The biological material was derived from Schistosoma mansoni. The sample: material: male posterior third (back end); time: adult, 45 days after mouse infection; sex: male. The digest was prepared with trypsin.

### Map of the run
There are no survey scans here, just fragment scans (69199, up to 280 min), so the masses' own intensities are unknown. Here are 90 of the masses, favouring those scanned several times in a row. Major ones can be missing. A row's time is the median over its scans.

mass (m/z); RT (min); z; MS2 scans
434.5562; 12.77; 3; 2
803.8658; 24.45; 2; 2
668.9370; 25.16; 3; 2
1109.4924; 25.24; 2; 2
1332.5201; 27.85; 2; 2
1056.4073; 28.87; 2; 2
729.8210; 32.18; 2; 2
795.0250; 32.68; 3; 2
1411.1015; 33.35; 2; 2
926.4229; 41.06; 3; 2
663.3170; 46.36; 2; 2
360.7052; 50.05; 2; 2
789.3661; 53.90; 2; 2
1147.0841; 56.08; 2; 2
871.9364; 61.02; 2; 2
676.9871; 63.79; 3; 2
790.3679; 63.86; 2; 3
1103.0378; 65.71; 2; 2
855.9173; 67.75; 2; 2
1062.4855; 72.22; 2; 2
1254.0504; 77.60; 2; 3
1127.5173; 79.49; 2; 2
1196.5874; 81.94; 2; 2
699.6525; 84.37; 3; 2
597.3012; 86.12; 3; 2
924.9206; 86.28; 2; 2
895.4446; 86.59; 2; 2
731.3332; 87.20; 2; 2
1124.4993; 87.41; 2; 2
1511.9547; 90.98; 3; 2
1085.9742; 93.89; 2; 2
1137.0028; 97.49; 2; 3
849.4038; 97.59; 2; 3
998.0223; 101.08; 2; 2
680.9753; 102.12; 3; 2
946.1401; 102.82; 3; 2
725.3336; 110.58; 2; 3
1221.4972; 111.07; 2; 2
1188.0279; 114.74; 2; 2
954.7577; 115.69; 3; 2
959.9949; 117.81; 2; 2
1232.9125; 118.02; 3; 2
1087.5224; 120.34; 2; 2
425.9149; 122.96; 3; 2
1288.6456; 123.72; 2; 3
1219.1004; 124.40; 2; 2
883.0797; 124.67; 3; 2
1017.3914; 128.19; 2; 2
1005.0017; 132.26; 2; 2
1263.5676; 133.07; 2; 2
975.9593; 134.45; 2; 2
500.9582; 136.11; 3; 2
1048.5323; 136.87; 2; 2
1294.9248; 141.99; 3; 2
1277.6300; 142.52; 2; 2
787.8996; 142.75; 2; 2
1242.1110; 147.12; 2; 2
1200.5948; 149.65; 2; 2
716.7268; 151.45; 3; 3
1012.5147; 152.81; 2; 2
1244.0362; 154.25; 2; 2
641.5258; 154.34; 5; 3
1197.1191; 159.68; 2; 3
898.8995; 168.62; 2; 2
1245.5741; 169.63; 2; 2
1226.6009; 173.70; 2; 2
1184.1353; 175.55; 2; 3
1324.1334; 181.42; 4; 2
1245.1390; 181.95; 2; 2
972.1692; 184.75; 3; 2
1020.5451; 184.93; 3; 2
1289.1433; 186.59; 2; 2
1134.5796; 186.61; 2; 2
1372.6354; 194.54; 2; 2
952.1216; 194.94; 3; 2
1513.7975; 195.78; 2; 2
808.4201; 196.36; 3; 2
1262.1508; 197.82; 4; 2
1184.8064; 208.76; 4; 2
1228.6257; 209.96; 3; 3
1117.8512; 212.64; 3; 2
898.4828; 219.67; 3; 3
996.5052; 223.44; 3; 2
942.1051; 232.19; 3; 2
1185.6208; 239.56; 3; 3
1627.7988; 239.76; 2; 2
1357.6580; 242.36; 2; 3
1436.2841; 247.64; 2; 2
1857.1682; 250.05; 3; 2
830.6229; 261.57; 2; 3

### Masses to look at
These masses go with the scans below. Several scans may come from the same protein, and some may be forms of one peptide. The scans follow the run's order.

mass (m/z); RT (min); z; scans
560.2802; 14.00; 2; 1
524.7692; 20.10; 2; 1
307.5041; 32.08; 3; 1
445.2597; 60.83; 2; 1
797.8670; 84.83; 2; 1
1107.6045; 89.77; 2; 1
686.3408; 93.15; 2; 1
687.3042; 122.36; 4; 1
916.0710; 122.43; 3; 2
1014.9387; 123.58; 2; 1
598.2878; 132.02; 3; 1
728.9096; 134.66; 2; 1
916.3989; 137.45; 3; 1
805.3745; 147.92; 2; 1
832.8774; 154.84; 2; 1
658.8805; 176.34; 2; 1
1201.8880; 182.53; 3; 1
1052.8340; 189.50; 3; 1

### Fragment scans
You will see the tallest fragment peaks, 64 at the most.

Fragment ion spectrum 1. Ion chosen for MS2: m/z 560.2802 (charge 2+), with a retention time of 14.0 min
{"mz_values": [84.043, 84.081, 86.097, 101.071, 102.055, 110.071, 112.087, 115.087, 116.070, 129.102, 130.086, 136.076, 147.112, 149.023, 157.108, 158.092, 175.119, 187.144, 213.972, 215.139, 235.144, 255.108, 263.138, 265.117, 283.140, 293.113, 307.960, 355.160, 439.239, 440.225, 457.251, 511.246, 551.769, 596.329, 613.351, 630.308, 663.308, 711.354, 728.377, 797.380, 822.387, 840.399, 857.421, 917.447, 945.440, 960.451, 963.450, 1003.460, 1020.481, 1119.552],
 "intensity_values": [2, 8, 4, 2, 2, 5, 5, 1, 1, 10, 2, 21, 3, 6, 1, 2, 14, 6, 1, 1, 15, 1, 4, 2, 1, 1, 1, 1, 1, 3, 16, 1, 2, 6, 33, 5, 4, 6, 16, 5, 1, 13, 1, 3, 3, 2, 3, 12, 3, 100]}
Peaks accounted for: 1119.552 = p, 613.351 = y_5, 136.076 = Y immonium, 457.251 = y_4, 728.377 = y_6, 235.144 = a_2, 175.119 = y_1, 840.399 = y_7-NH3, 1003.460 = y_8-NH3, 711.354 = y_6-NH3, 596.329 = y_5-NH3, 112.087 = R-NH3 immonium, 663.308 = b_5, 263.138 = b_2, 1020.481 = y_8, 945.440 = b_8, 440.225 = y_4-NH3, 917.447 = a_8, 265.117 = int YE-CO, 84.043 = E-H2O immonium, 551.769 = p-NH3²⁺, 101.071 = Q immonium, 158.092 = y_1-NH3, 102.055 = E immonium, 293.113 = int YE, 283.140 = int PGQ, 157.108 = y_1-H2O, 439.239 = y_4-H2O, 857.421 = y_7
Plausible peptides:
  VYEDRPGQR (prob. 0.99)
Source protein: Putative arginine/serine-rich splicing factor (A0A3Q0KEI3)

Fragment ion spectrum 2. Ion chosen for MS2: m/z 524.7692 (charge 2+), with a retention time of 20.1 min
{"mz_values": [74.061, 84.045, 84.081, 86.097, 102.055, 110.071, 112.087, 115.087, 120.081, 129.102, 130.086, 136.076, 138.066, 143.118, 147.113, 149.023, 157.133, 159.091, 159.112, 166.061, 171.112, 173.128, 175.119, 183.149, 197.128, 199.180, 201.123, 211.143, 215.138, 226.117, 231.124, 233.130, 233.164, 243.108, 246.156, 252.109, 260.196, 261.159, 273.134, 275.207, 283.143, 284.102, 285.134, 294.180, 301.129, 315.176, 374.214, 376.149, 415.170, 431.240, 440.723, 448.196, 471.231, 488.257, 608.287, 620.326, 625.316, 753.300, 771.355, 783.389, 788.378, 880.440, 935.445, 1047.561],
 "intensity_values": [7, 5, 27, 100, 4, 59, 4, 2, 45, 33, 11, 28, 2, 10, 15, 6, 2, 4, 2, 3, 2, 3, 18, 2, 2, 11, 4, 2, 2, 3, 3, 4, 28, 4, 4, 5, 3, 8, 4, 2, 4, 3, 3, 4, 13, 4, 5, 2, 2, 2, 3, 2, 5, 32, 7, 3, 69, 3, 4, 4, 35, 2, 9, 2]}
Peaks accounted for: 86.097 = L/I immonium, 625.316 = y_5, 110.071 = H immonium, 120.081 = F immonium, 788.378 = y_6, 488.257 = y_4, 136.076 = Y immonium, 233.164 = a_2, 175.119 = y_1, 301.129 = int YH, 935.445 = y_7, 261.159 = b_2, 608.287 = y_5-NH3, 84.045 = Q-NH3 immonium, 471.231 = y_4-NH3, 374.214 = y_3, 252.109 = int HN, 273.134 = int YH-CO, 771.355 = y_6-NH3, 112.087 = R-NH3 immonium, 246.156 = y_2, 243.108 = int NQ, 415.170 = int YHN, 448.196 = int FYH
Plausible peptides:
  LFYHNQAR (prob. 0.99)
Source protein: Nuclear transport factor 2 (Q15ES0)

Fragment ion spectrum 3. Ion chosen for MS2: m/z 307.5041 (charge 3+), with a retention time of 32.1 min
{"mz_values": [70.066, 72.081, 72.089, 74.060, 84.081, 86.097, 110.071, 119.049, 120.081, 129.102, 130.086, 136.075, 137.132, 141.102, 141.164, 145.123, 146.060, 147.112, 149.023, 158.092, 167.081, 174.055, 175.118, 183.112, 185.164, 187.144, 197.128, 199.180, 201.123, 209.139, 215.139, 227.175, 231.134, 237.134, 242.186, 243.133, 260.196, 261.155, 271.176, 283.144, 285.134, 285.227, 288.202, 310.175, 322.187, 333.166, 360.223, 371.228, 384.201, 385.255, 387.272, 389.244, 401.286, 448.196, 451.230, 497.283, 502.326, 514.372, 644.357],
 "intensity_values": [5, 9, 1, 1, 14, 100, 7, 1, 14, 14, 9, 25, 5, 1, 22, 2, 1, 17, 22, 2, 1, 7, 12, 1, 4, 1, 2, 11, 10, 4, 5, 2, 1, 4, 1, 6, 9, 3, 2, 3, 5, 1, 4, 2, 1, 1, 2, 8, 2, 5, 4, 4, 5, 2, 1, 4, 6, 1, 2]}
Peaks accounted for: 86.097 = L/I immonium, 136.075 = Y immonium, 147.112 = y_1, 120.081 = F immonium, 129.102 = y_1-H2O, 84.081 = K-NH3 immonium, 72.081 = V immonium, 130.086 = y_1-NH3, 110.071 = H immonium, 285.134 = int FH, 497.283 = y_4, 237.134 = int HV, 209.139 = int HV-CO, 261.155 = y_2, 360.223 = y_3, 384.201 = int FHV, 448.196 = int YFH, 644.357 = y_5, 74.060 = y_1²⁺
Plausible peptides:
  IYFHVNK (prob. 0.65)
  HFYIVNK (prob. 0.30)
Another sequence also explains some of the peaks.
Source protein: Complex III subunit 9 (A0A5K4F922), if the peptide is right

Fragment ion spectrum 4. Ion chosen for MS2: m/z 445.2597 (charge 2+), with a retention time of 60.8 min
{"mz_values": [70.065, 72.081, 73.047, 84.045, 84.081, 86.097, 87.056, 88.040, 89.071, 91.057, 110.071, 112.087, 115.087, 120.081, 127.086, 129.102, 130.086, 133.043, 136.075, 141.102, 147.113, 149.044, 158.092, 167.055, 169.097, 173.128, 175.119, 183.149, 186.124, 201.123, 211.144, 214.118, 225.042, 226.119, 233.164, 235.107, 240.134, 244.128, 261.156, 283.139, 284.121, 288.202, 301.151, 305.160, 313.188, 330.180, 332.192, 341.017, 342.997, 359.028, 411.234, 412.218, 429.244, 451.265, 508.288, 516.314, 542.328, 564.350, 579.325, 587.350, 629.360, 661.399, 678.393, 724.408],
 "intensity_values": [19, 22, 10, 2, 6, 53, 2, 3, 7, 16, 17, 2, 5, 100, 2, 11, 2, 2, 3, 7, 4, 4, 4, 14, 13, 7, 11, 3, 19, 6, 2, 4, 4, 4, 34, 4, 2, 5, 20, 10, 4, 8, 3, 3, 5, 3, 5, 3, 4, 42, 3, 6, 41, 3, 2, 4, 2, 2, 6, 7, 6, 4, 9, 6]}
Peaks accounted for: 120.081 = F immonium, 86.097 = L/I immonium, 429.244 = y_4, 233.164 = a_2, 261.156 = b_2, 70.065 = P immonium, 169.097 = int PA, 129.102 = y_1-H2O, 283.139 = int PAN, 173.128 = int LS-CO, 141.102 = int PA-CO, 84.081 = K-NH3 immonium, 412.218 = y_4-NH3, 629.360 = b_6, 201.123 = int LS, 244.128 = y_2-NH3, 332.192 = y_3, 147.113 = y_1, 183.149 = int LP-CO, 330.180 = b_3-H2O, 411.234 = y_4-H2O, 87.056 = N immonium, 130.086 = y_1-NH3, 211.144 = int LP, 542.328 = y_5
Plausible peptides:
  FLSLPANK (prob. 0.99)
Source protein: Nuclear transport factor 2 (Q15ES0)

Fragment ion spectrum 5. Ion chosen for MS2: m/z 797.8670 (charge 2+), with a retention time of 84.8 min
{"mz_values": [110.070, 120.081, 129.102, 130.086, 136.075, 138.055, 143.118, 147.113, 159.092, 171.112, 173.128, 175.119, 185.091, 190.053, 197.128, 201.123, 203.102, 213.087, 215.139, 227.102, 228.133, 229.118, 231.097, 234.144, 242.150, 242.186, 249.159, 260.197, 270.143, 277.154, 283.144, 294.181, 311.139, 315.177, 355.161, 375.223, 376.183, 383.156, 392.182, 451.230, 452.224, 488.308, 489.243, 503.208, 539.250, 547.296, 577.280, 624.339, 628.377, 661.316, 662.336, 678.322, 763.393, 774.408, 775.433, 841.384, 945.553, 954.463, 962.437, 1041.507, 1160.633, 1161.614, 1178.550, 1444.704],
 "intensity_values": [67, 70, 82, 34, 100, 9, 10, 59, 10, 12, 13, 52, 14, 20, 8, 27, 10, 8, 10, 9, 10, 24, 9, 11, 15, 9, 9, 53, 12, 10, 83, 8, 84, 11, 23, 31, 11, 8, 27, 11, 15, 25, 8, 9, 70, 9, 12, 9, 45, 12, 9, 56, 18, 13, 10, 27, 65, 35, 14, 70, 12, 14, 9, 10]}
Peaks accounted for: 136.075 = Y immonium, 1041.507 = y_8, 110.070 = H immonium, 678.322 = y_5, 175.119 = y_1, 954.463 = y_7, 841.384 = y_6, 190.053 = b_1, 452.224 = y_3, 1178.550 = y_9
Plausible peptides:
  [+42.0106]-M[+15.9949]LNHSLYPENYR (prob. 0.99)
Source protein: Nuclear transport factor 2 (Q15ES0)

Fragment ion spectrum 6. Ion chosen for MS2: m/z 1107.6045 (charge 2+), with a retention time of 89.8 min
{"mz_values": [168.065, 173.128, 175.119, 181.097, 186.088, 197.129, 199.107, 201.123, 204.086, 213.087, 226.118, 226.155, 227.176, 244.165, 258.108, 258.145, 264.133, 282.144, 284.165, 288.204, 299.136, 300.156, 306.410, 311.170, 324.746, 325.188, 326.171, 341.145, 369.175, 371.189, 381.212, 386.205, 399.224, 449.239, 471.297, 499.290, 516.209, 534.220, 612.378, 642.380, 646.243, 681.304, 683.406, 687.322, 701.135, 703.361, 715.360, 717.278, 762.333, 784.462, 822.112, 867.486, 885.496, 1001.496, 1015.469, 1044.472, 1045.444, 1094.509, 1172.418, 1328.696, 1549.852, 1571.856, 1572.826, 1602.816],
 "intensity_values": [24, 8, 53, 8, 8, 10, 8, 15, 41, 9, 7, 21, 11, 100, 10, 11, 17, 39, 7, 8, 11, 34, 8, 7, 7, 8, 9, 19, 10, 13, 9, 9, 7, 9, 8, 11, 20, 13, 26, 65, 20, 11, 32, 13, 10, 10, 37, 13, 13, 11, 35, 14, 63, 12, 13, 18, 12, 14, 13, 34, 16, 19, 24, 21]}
Peaks accounted for: none made
Plausible peptides: no peptide assigned

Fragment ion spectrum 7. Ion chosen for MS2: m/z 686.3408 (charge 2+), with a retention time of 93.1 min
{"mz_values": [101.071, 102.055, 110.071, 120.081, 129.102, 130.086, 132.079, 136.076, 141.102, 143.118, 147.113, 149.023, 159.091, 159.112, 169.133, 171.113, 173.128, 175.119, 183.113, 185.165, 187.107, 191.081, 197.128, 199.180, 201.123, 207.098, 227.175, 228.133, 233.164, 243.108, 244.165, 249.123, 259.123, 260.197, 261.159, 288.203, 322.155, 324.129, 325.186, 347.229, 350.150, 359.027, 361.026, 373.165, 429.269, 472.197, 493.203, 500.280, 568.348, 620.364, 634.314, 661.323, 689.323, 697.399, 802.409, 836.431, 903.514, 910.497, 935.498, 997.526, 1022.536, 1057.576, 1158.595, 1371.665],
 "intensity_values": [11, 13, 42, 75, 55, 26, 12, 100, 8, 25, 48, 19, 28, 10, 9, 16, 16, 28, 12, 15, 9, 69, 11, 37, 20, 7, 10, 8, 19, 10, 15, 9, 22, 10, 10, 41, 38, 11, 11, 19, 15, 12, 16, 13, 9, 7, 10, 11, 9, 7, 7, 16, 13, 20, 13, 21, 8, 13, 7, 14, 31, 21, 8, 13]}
Peaks accounted for: 136.076 = Y immonium, 129.102 = y_1-H2O, 147.113 = y_1, 322.155 = a_2, 1022.536 = y_10, 159.091 = W immonium, 130.086 = y_1-NH3, 836.431 = y_8, 347.229 = y_3, 350.150 = b_2, 102.055 = E immonium, 260.197 = y_2, 429.269 = y_4-NH3, 620.364 = y_6, 935.498 = y_9
Plausible peptides:
  YWSVSESSVSIK (prob. 0.99)
Source protein: Ac45-VOA1_TM domain-containing protein (A0A5K4F373)

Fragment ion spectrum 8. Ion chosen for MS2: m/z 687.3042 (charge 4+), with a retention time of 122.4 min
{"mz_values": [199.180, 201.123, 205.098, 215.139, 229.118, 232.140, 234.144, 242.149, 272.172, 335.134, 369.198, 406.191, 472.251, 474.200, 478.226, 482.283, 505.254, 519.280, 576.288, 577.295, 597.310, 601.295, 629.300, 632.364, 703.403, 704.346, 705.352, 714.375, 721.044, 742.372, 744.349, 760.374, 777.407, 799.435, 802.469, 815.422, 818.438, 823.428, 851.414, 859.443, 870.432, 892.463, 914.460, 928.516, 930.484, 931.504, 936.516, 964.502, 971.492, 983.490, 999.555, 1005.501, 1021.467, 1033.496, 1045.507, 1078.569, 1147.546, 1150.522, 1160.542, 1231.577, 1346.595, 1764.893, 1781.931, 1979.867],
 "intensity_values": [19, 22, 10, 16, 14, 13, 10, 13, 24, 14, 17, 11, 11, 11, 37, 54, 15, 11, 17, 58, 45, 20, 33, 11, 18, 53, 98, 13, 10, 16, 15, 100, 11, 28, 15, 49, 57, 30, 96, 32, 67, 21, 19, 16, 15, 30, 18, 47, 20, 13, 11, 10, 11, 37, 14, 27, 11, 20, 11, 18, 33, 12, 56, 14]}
Peaks accounted for: 760.374 = y_6, 482.283 = y_4, 597.310 = y_5, 1346.595 = y_12, 859.443 = y_7, 1231.577 = y_11, 369.198 = y_3, 742.372 = y_6-H2O, 930.484 = y_8, 1045.507 = y_9, 335.134 = b_3, 1979.867 = y_17, 232.140 = y_2, 1160.542 = y_10
Plausible peptides:
  NGYGFVEFDNEKDADDAVYDLHGR (prob. 0.99)
Source protein: Putative arginine/serine-rich splicing factor (A0A3Q0KEI3)

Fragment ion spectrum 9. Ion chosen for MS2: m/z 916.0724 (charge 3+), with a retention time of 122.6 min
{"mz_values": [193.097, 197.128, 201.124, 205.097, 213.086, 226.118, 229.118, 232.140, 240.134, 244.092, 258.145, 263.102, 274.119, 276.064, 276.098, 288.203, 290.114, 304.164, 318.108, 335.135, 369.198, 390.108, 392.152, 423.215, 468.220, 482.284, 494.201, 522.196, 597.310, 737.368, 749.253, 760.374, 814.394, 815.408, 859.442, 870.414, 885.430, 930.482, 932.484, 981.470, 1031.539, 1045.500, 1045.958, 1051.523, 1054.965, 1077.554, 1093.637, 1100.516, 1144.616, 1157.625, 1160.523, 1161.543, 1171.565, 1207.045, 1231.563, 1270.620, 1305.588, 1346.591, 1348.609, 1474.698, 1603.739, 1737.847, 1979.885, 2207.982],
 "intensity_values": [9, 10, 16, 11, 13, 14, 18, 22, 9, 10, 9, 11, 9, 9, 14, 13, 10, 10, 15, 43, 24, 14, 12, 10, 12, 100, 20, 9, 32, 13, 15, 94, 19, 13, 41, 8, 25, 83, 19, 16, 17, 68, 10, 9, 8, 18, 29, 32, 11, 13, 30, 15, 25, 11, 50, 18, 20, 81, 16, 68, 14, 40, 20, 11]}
The same neutral mass as scan 8, in a different charge state and at about the same time. Shared peaks include scan 8's y_6, y_7, y_8, y_9, y_10, y_11, y_12 and y_17.
Peaks accounted for: 482.284 = y_4, 760.374 = y_6, 930.482 = y_8, 1346.591 = y_12, 1474.698 = y_13, 1045.500 = y_9, 1231.563 = y_11, 335.135 = b_3, 859.442 = y_7, 597.310 = y_5, 1160.523 = y_10, 369.198 = y_3, 232.140 = y_2, 1979.885 = y_17, 229.118 = int VE, 201.124 = int VE-CO, 318.108 = b_3-NH3, 1603.739 = y_14, 392.152 = b_4, 263.102 = int FD, 2207.982 = y_19, 205.097 = int GF, 304.164 = int GFV, 1045.958 = y_18-H2O²⁺, 244.092 = int NE, 258.145 = int EK, 240.134 = int EK-H2O, 522.196 = b_5-NH3, 1054.965 = y_18²⁺
Plausible peptides:
  NGYGFVEFDNEKDADDAVYDLHGR (prob. 0.99)
Source protein: Putative arginine/serine-rich splicing factor (A0A3Q0KEI3)

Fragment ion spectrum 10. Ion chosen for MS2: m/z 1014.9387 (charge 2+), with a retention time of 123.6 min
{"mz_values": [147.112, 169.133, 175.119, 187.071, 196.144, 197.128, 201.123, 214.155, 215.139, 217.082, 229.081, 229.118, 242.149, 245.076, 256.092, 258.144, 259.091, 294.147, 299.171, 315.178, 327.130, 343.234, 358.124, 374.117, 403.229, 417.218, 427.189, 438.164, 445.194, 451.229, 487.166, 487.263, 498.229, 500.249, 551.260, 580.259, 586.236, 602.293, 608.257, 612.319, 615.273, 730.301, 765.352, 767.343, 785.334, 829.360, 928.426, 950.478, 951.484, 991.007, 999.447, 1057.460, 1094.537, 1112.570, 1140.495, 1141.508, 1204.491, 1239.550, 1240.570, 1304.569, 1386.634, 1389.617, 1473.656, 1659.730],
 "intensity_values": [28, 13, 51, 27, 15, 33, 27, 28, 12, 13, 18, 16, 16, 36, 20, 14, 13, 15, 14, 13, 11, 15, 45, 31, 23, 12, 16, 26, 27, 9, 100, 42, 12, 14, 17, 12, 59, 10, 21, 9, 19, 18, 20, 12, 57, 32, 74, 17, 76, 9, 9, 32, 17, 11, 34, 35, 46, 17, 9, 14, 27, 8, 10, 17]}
Peaks accounted for: 175.119 = y_1, 1204.491 = y_9-CH4SO, 487.263 = y_4-CH4SO, 1057.460 = y_8-CH4SO, 214.155 = a_2, 765.352 = y_6-CH4SO, 551.260 = y_4, 242.149 = b_2, 299.171 = b_3, 602.293 = y_5-CH4SO
Plausible peptides:
  QIGESFVM[+15.9949]EYYDTM[+15.9949]QR (prob. 0.90)
Source protein: Nuclear transport factor 2 (Q15ES0)

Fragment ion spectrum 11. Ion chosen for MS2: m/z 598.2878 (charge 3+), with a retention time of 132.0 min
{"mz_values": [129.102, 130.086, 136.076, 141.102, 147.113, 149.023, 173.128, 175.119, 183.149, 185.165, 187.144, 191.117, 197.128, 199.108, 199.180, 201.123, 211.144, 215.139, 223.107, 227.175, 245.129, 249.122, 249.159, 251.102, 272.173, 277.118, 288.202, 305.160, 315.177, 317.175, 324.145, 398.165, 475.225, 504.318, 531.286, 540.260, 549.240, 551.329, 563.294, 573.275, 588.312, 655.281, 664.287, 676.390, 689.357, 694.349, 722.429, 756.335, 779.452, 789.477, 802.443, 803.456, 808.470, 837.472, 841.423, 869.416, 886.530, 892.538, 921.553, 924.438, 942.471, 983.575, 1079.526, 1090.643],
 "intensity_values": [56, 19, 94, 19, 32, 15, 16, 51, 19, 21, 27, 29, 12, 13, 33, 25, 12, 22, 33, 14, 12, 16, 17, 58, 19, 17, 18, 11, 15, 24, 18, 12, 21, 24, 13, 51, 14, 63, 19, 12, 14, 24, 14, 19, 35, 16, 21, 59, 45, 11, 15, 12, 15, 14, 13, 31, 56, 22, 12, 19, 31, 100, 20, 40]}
Peaks accounted for: 756.335 = y_6, 175.119 = y_1, 540.260 = y_4, 869.416 = y_7, 655.281 = y_5, 924.438 = b_7, 664.287 = b_5, 305.160 = y_2-NH3
Plausible peptides:
  KFNNC[+57.0215]FLITDSMFR (prob. 0.90)
Source protein: Nuclear transport factor 2 (Q15ES0)

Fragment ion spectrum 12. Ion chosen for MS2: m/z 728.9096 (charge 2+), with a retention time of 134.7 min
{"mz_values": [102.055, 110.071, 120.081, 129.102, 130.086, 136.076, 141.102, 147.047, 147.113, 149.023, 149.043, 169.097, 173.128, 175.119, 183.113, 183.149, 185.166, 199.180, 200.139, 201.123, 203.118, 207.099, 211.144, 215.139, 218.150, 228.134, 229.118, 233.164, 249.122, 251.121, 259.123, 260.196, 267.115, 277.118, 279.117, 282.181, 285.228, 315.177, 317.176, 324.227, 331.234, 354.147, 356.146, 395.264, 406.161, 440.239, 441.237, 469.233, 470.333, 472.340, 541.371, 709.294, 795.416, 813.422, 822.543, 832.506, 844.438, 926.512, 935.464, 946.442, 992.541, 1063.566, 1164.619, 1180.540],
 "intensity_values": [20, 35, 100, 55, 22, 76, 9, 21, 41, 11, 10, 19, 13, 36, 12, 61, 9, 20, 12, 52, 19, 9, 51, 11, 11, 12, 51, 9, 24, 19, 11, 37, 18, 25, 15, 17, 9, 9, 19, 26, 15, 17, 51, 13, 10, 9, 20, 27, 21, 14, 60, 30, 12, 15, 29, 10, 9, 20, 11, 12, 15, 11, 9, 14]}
Peaks accounted for: 120.081 = F immonium, 541.371 = y_5, 129.102 = y_1-H2O, 201.123 = a_2, 229.118 = b_2, 356.146 = int EEP, 147.113 = y_1, 822.543 = y_8, 324.227 = int IPI, 130.086 = y_1-NH3, 102.055 = E immonium, 282.181 = int PAI, 331.234 = y_3, 395.264 = int AIPI, 200.139 = y_2-H2O, 218.150 = y_2, 406.161 = int EFE
Plausible peptides:
  VEFEEPAIPIIAK via the M+1 peak (prob. 0.90)

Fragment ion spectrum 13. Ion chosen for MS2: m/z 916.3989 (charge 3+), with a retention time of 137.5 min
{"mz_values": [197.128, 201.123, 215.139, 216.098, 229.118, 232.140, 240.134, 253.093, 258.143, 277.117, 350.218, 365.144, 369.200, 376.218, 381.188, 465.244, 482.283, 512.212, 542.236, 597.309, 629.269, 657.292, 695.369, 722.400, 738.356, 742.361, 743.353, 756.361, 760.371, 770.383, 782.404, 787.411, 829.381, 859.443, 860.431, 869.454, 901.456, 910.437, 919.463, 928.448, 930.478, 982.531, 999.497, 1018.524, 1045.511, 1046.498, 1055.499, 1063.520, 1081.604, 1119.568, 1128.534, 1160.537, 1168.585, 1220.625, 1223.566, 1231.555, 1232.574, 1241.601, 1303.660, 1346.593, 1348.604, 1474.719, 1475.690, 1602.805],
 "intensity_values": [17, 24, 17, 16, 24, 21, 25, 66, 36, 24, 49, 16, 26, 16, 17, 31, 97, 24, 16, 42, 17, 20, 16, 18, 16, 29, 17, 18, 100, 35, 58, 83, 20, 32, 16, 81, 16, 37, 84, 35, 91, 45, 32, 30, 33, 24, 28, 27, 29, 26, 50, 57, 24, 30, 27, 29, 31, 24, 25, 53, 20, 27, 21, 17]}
Peaks accounted for: 760.371 = y_6, 482.283 = y_4, 930.478 = y_8, 1160.537 = y_10, 1346.593 = y_12, 597.309 = y_5, 1045.511 = y_9, 859.443 = y_7, 742.361 = y_6-H2O, 1231.555 = y_11, 369.200 = y_3, 232.140 = y_2, 743.353 = y_6-NH3
Plausible peptides:
  N[+0.9840]GYGFVEFDNEKDADDAVYDLHGR (prob. 0.45)
  NGYGFVEFDN[+0.9840]EKDADDAVYDLHGR (prob. 0.10)
  other (prob. 0.45)
The site of the modification is ambiguous.
Source protein: Putative arginine/serine-rich splicing factor (A0A3Q0KEI3), if the peptide is right

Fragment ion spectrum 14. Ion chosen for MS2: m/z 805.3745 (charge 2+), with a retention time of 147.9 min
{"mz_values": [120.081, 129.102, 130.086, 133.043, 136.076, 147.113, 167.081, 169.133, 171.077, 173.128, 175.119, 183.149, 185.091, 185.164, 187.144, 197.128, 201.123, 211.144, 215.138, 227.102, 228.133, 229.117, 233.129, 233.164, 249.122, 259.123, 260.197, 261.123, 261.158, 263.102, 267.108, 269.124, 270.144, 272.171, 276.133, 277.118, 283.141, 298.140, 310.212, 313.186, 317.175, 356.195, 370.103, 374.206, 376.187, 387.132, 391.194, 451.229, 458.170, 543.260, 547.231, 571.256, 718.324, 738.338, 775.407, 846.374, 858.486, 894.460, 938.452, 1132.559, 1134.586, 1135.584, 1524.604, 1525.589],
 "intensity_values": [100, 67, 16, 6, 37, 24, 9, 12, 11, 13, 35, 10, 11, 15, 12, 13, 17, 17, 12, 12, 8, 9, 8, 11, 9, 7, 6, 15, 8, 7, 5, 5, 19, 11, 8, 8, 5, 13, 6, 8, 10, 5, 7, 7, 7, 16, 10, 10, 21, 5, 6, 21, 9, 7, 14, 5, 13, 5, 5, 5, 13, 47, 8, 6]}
Peaks accounted for: none made
Plausible peptides: unknown

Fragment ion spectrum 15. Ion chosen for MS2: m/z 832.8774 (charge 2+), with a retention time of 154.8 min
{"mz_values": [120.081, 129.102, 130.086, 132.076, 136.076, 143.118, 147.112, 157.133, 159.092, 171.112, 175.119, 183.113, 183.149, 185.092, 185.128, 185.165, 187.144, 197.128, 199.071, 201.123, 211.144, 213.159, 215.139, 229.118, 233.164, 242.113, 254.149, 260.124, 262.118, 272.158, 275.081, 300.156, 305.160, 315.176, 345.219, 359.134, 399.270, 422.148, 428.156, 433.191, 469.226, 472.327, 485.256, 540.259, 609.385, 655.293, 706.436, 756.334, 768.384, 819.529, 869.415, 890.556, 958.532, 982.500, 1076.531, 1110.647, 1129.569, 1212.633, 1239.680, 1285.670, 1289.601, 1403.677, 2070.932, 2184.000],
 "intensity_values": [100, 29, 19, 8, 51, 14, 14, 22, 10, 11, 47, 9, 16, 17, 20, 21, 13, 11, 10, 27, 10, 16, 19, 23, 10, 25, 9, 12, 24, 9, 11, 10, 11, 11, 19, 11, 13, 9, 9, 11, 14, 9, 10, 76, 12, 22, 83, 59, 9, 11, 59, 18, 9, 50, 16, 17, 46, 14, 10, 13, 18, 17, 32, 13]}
Compared with scan 11, the neutral mass is about 128.10 Da lighter. Shared peaks include that scan's y_1, y_4, y_6 and y_7.
Peaks accounted for: 120.081 = F immonium, 540.259 = y_4, 756.334 = y_6, 869.415 = y_7, 982.500 = y_8, 175.119 = y_1, 1129.569 = y_9, 262.118 = b_2, 1289.601 = y_10, 359.134 = b_3-NH3, 305.160 = y_2-NH3, 422.148 = int NC[+57.0215]F
Plausible peptides:
  FNNC[+57.0215]FLITDSMFR (prob. 0.99)
Source protein: Nuclear transport factor 2 (Q15ES0)

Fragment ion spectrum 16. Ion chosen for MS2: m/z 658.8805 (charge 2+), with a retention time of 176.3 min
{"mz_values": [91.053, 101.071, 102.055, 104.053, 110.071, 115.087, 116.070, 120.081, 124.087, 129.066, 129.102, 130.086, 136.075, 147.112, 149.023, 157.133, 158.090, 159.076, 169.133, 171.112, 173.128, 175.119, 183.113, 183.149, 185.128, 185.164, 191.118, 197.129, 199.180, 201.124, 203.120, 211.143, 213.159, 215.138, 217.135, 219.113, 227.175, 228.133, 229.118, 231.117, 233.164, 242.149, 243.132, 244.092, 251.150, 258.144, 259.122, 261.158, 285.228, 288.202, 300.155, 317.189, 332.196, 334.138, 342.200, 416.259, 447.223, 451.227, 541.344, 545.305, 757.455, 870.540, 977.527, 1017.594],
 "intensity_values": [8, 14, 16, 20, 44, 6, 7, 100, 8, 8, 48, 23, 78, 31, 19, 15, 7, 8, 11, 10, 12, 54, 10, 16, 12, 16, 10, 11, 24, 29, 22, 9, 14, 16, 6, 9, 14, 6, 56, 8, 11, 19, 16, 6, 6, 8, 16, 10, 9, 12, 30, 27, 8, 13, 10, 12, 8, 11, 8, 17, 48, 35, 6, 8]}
Peaks accounted for: 120.081 = F immonium, 129.102 = y_1-H2O, 147.112 = y_1, 300.155 = b_3, 130.086 = y_1-NH3, 102.055 = E immonium, 171.112 = b_2, 261.158 = y_2, 1017.594 = y_9, 332.196 = y_3
Plausible peptides:
  IGEKFLSLPANK (prob. 0.80)
  IGEFKLSLPANK (prob. 0.10)
These differ by one swap of neighbours.
Source protein: Nuclear transport factor 2 (Q15ES0), if the peptide is right

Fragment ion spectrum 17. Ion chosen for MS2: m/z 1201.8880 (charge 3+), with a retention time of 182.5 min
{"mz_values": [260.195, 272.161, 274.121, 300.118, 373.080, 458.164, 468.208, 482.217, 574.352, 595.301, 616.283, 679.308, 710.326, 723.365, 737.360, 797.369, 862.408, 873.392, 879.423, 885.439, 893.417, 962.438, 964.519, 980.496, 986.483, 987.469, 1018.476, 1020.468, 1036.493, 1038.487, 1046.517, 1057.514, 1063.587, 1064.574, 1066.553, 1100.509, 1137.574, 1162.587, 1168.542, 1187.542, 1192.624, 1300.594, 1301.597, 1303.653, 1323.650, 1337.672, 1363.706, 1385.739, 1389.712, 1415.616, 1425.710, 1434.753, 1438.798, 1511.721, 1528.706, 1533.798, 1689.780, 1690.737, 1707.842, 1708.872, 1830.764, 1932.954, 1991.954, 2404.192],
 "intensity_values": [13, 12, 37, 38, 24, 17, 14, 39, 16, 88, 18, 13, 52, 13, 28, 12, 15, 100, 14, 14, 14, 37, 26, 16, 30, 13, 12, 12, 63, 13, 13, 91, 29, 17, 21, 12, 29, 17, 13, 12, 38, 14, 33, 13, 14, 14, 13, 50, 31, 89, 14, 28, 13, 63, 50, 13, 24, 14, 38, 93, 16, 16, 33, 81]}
Peaks accounted for: none made
Plausible peptides: none found

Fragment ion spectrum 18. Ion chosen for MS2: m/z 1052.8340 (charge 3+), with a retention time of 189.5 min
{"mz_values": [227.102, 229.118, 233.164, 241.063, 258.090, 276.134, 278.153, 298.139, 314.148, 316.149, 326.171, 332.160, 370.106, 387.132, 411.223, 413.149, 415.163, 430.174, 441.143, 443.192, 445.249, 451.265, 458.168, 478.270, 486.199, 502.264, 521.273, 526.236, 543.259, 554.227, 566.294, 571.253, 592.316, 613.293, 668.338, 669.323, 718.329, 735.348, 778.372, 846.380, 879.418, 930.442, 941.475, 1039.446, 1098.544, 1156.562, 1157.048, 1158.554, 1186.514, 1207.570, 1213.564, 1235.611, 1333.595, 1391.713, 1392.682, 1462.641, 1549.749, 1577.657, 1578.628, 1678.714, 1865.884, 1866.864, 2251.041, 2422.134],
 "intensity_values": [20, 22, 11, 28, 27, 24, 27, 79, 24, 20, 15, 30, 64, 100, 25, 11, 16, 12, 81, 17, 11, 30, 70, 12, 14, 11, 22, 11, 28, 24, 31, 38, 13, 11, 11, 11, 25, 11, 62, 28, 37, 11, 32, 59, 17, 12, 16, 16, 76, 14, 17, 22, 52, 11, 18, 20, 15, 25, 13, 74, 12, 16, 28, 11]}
Peaks accounted for: none made
Plausible peptides: none found

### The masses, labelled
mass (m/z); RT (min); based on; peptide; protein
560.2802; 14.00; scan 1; VYEDRPGQR; Putative arginine/serine-rich splicing factor (A0A3Q0KEI3)
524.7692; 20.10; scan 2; LFYHNQAR; Nuclear transport factor 2 (Q15ES0)
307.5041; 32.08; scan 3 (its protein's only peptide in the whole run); IYFHVNK (uncertain); Complex III subunit 9 (A0A5K4F922), if the peptide is right (rests on one peptide)
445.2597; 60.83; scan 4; FLSLPANK; Nuclear transport factor 2 (Q15ES0)
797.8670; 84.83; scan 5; [+42.0106]-M[+15.9949]LNHSLYPENYR; Nuclear transport factor 2 (Q15ES0)
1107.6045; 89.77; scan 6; unlabelled; -
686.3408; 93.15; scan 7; YWSVSESSVSIK; Ac45-VOA1_TM domain-containing protein (A0A5K4F373)
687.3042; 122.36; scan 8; NGYGFVEFDNEKDADDAVYDLHGR; Putative arginine/serine-rich splicing factor (A0A3Q0KEI3)
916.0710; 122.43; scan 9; NGYGFVEFDNEKDADDAVYDLHGR; Putative arginine/serine-rich splicing factor (A0A3Q0KEI3)
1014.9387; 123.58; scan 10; QIGESFVM[+15.9949]EYYDTM[+15.9949]QR; Nuclear transport factor 2 (Q15ES0)
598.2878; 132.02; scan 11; KFNNC[+57.0215]FLITDSMFR; Nuclear transport factor 2 (Q15ES0)
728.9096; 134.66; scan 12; VEFEEPAIPIIAK via the M+1 peak; -
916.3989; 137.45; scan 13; N[+0.9840]GYGFVEFDNEKDADDAVYDLHGR (only a guess); Putative arginine/serine-rich splicing factor (A0A3Q0KEI3), if the peptide is right
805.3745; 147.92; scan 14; unlabelled; -
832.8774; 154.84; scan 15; FNNC[+57.0215]FLITDSMFR; Nuclear transport factor 2 (Q15ES0)
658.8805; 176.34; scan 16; IGEKFLSLPANK (uncertain); Nuclear transport factor 2 (Q15ES0), if the peptide is right
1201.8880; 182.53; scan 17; unlabelled; -
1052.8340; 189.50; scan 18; unlabelled; -

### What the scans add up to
- Scans 1, 8 and 9: 2 peptides of Putative arginine/serine-rich splicing factor (A0A3Q0KEI3). These scans cover residues 35-58 and 176-184 of its 371 residues. Scan 13 may belong here too.
- Scans 2, 4, 5, 10, 11 and 15: 6 peptides of Nuclear transport factor 2 (Q15ES0). These scans cover residues 1-28, 35-42, 60-67 and 110-123 of its 129 residues. Scan 16 may belong here too.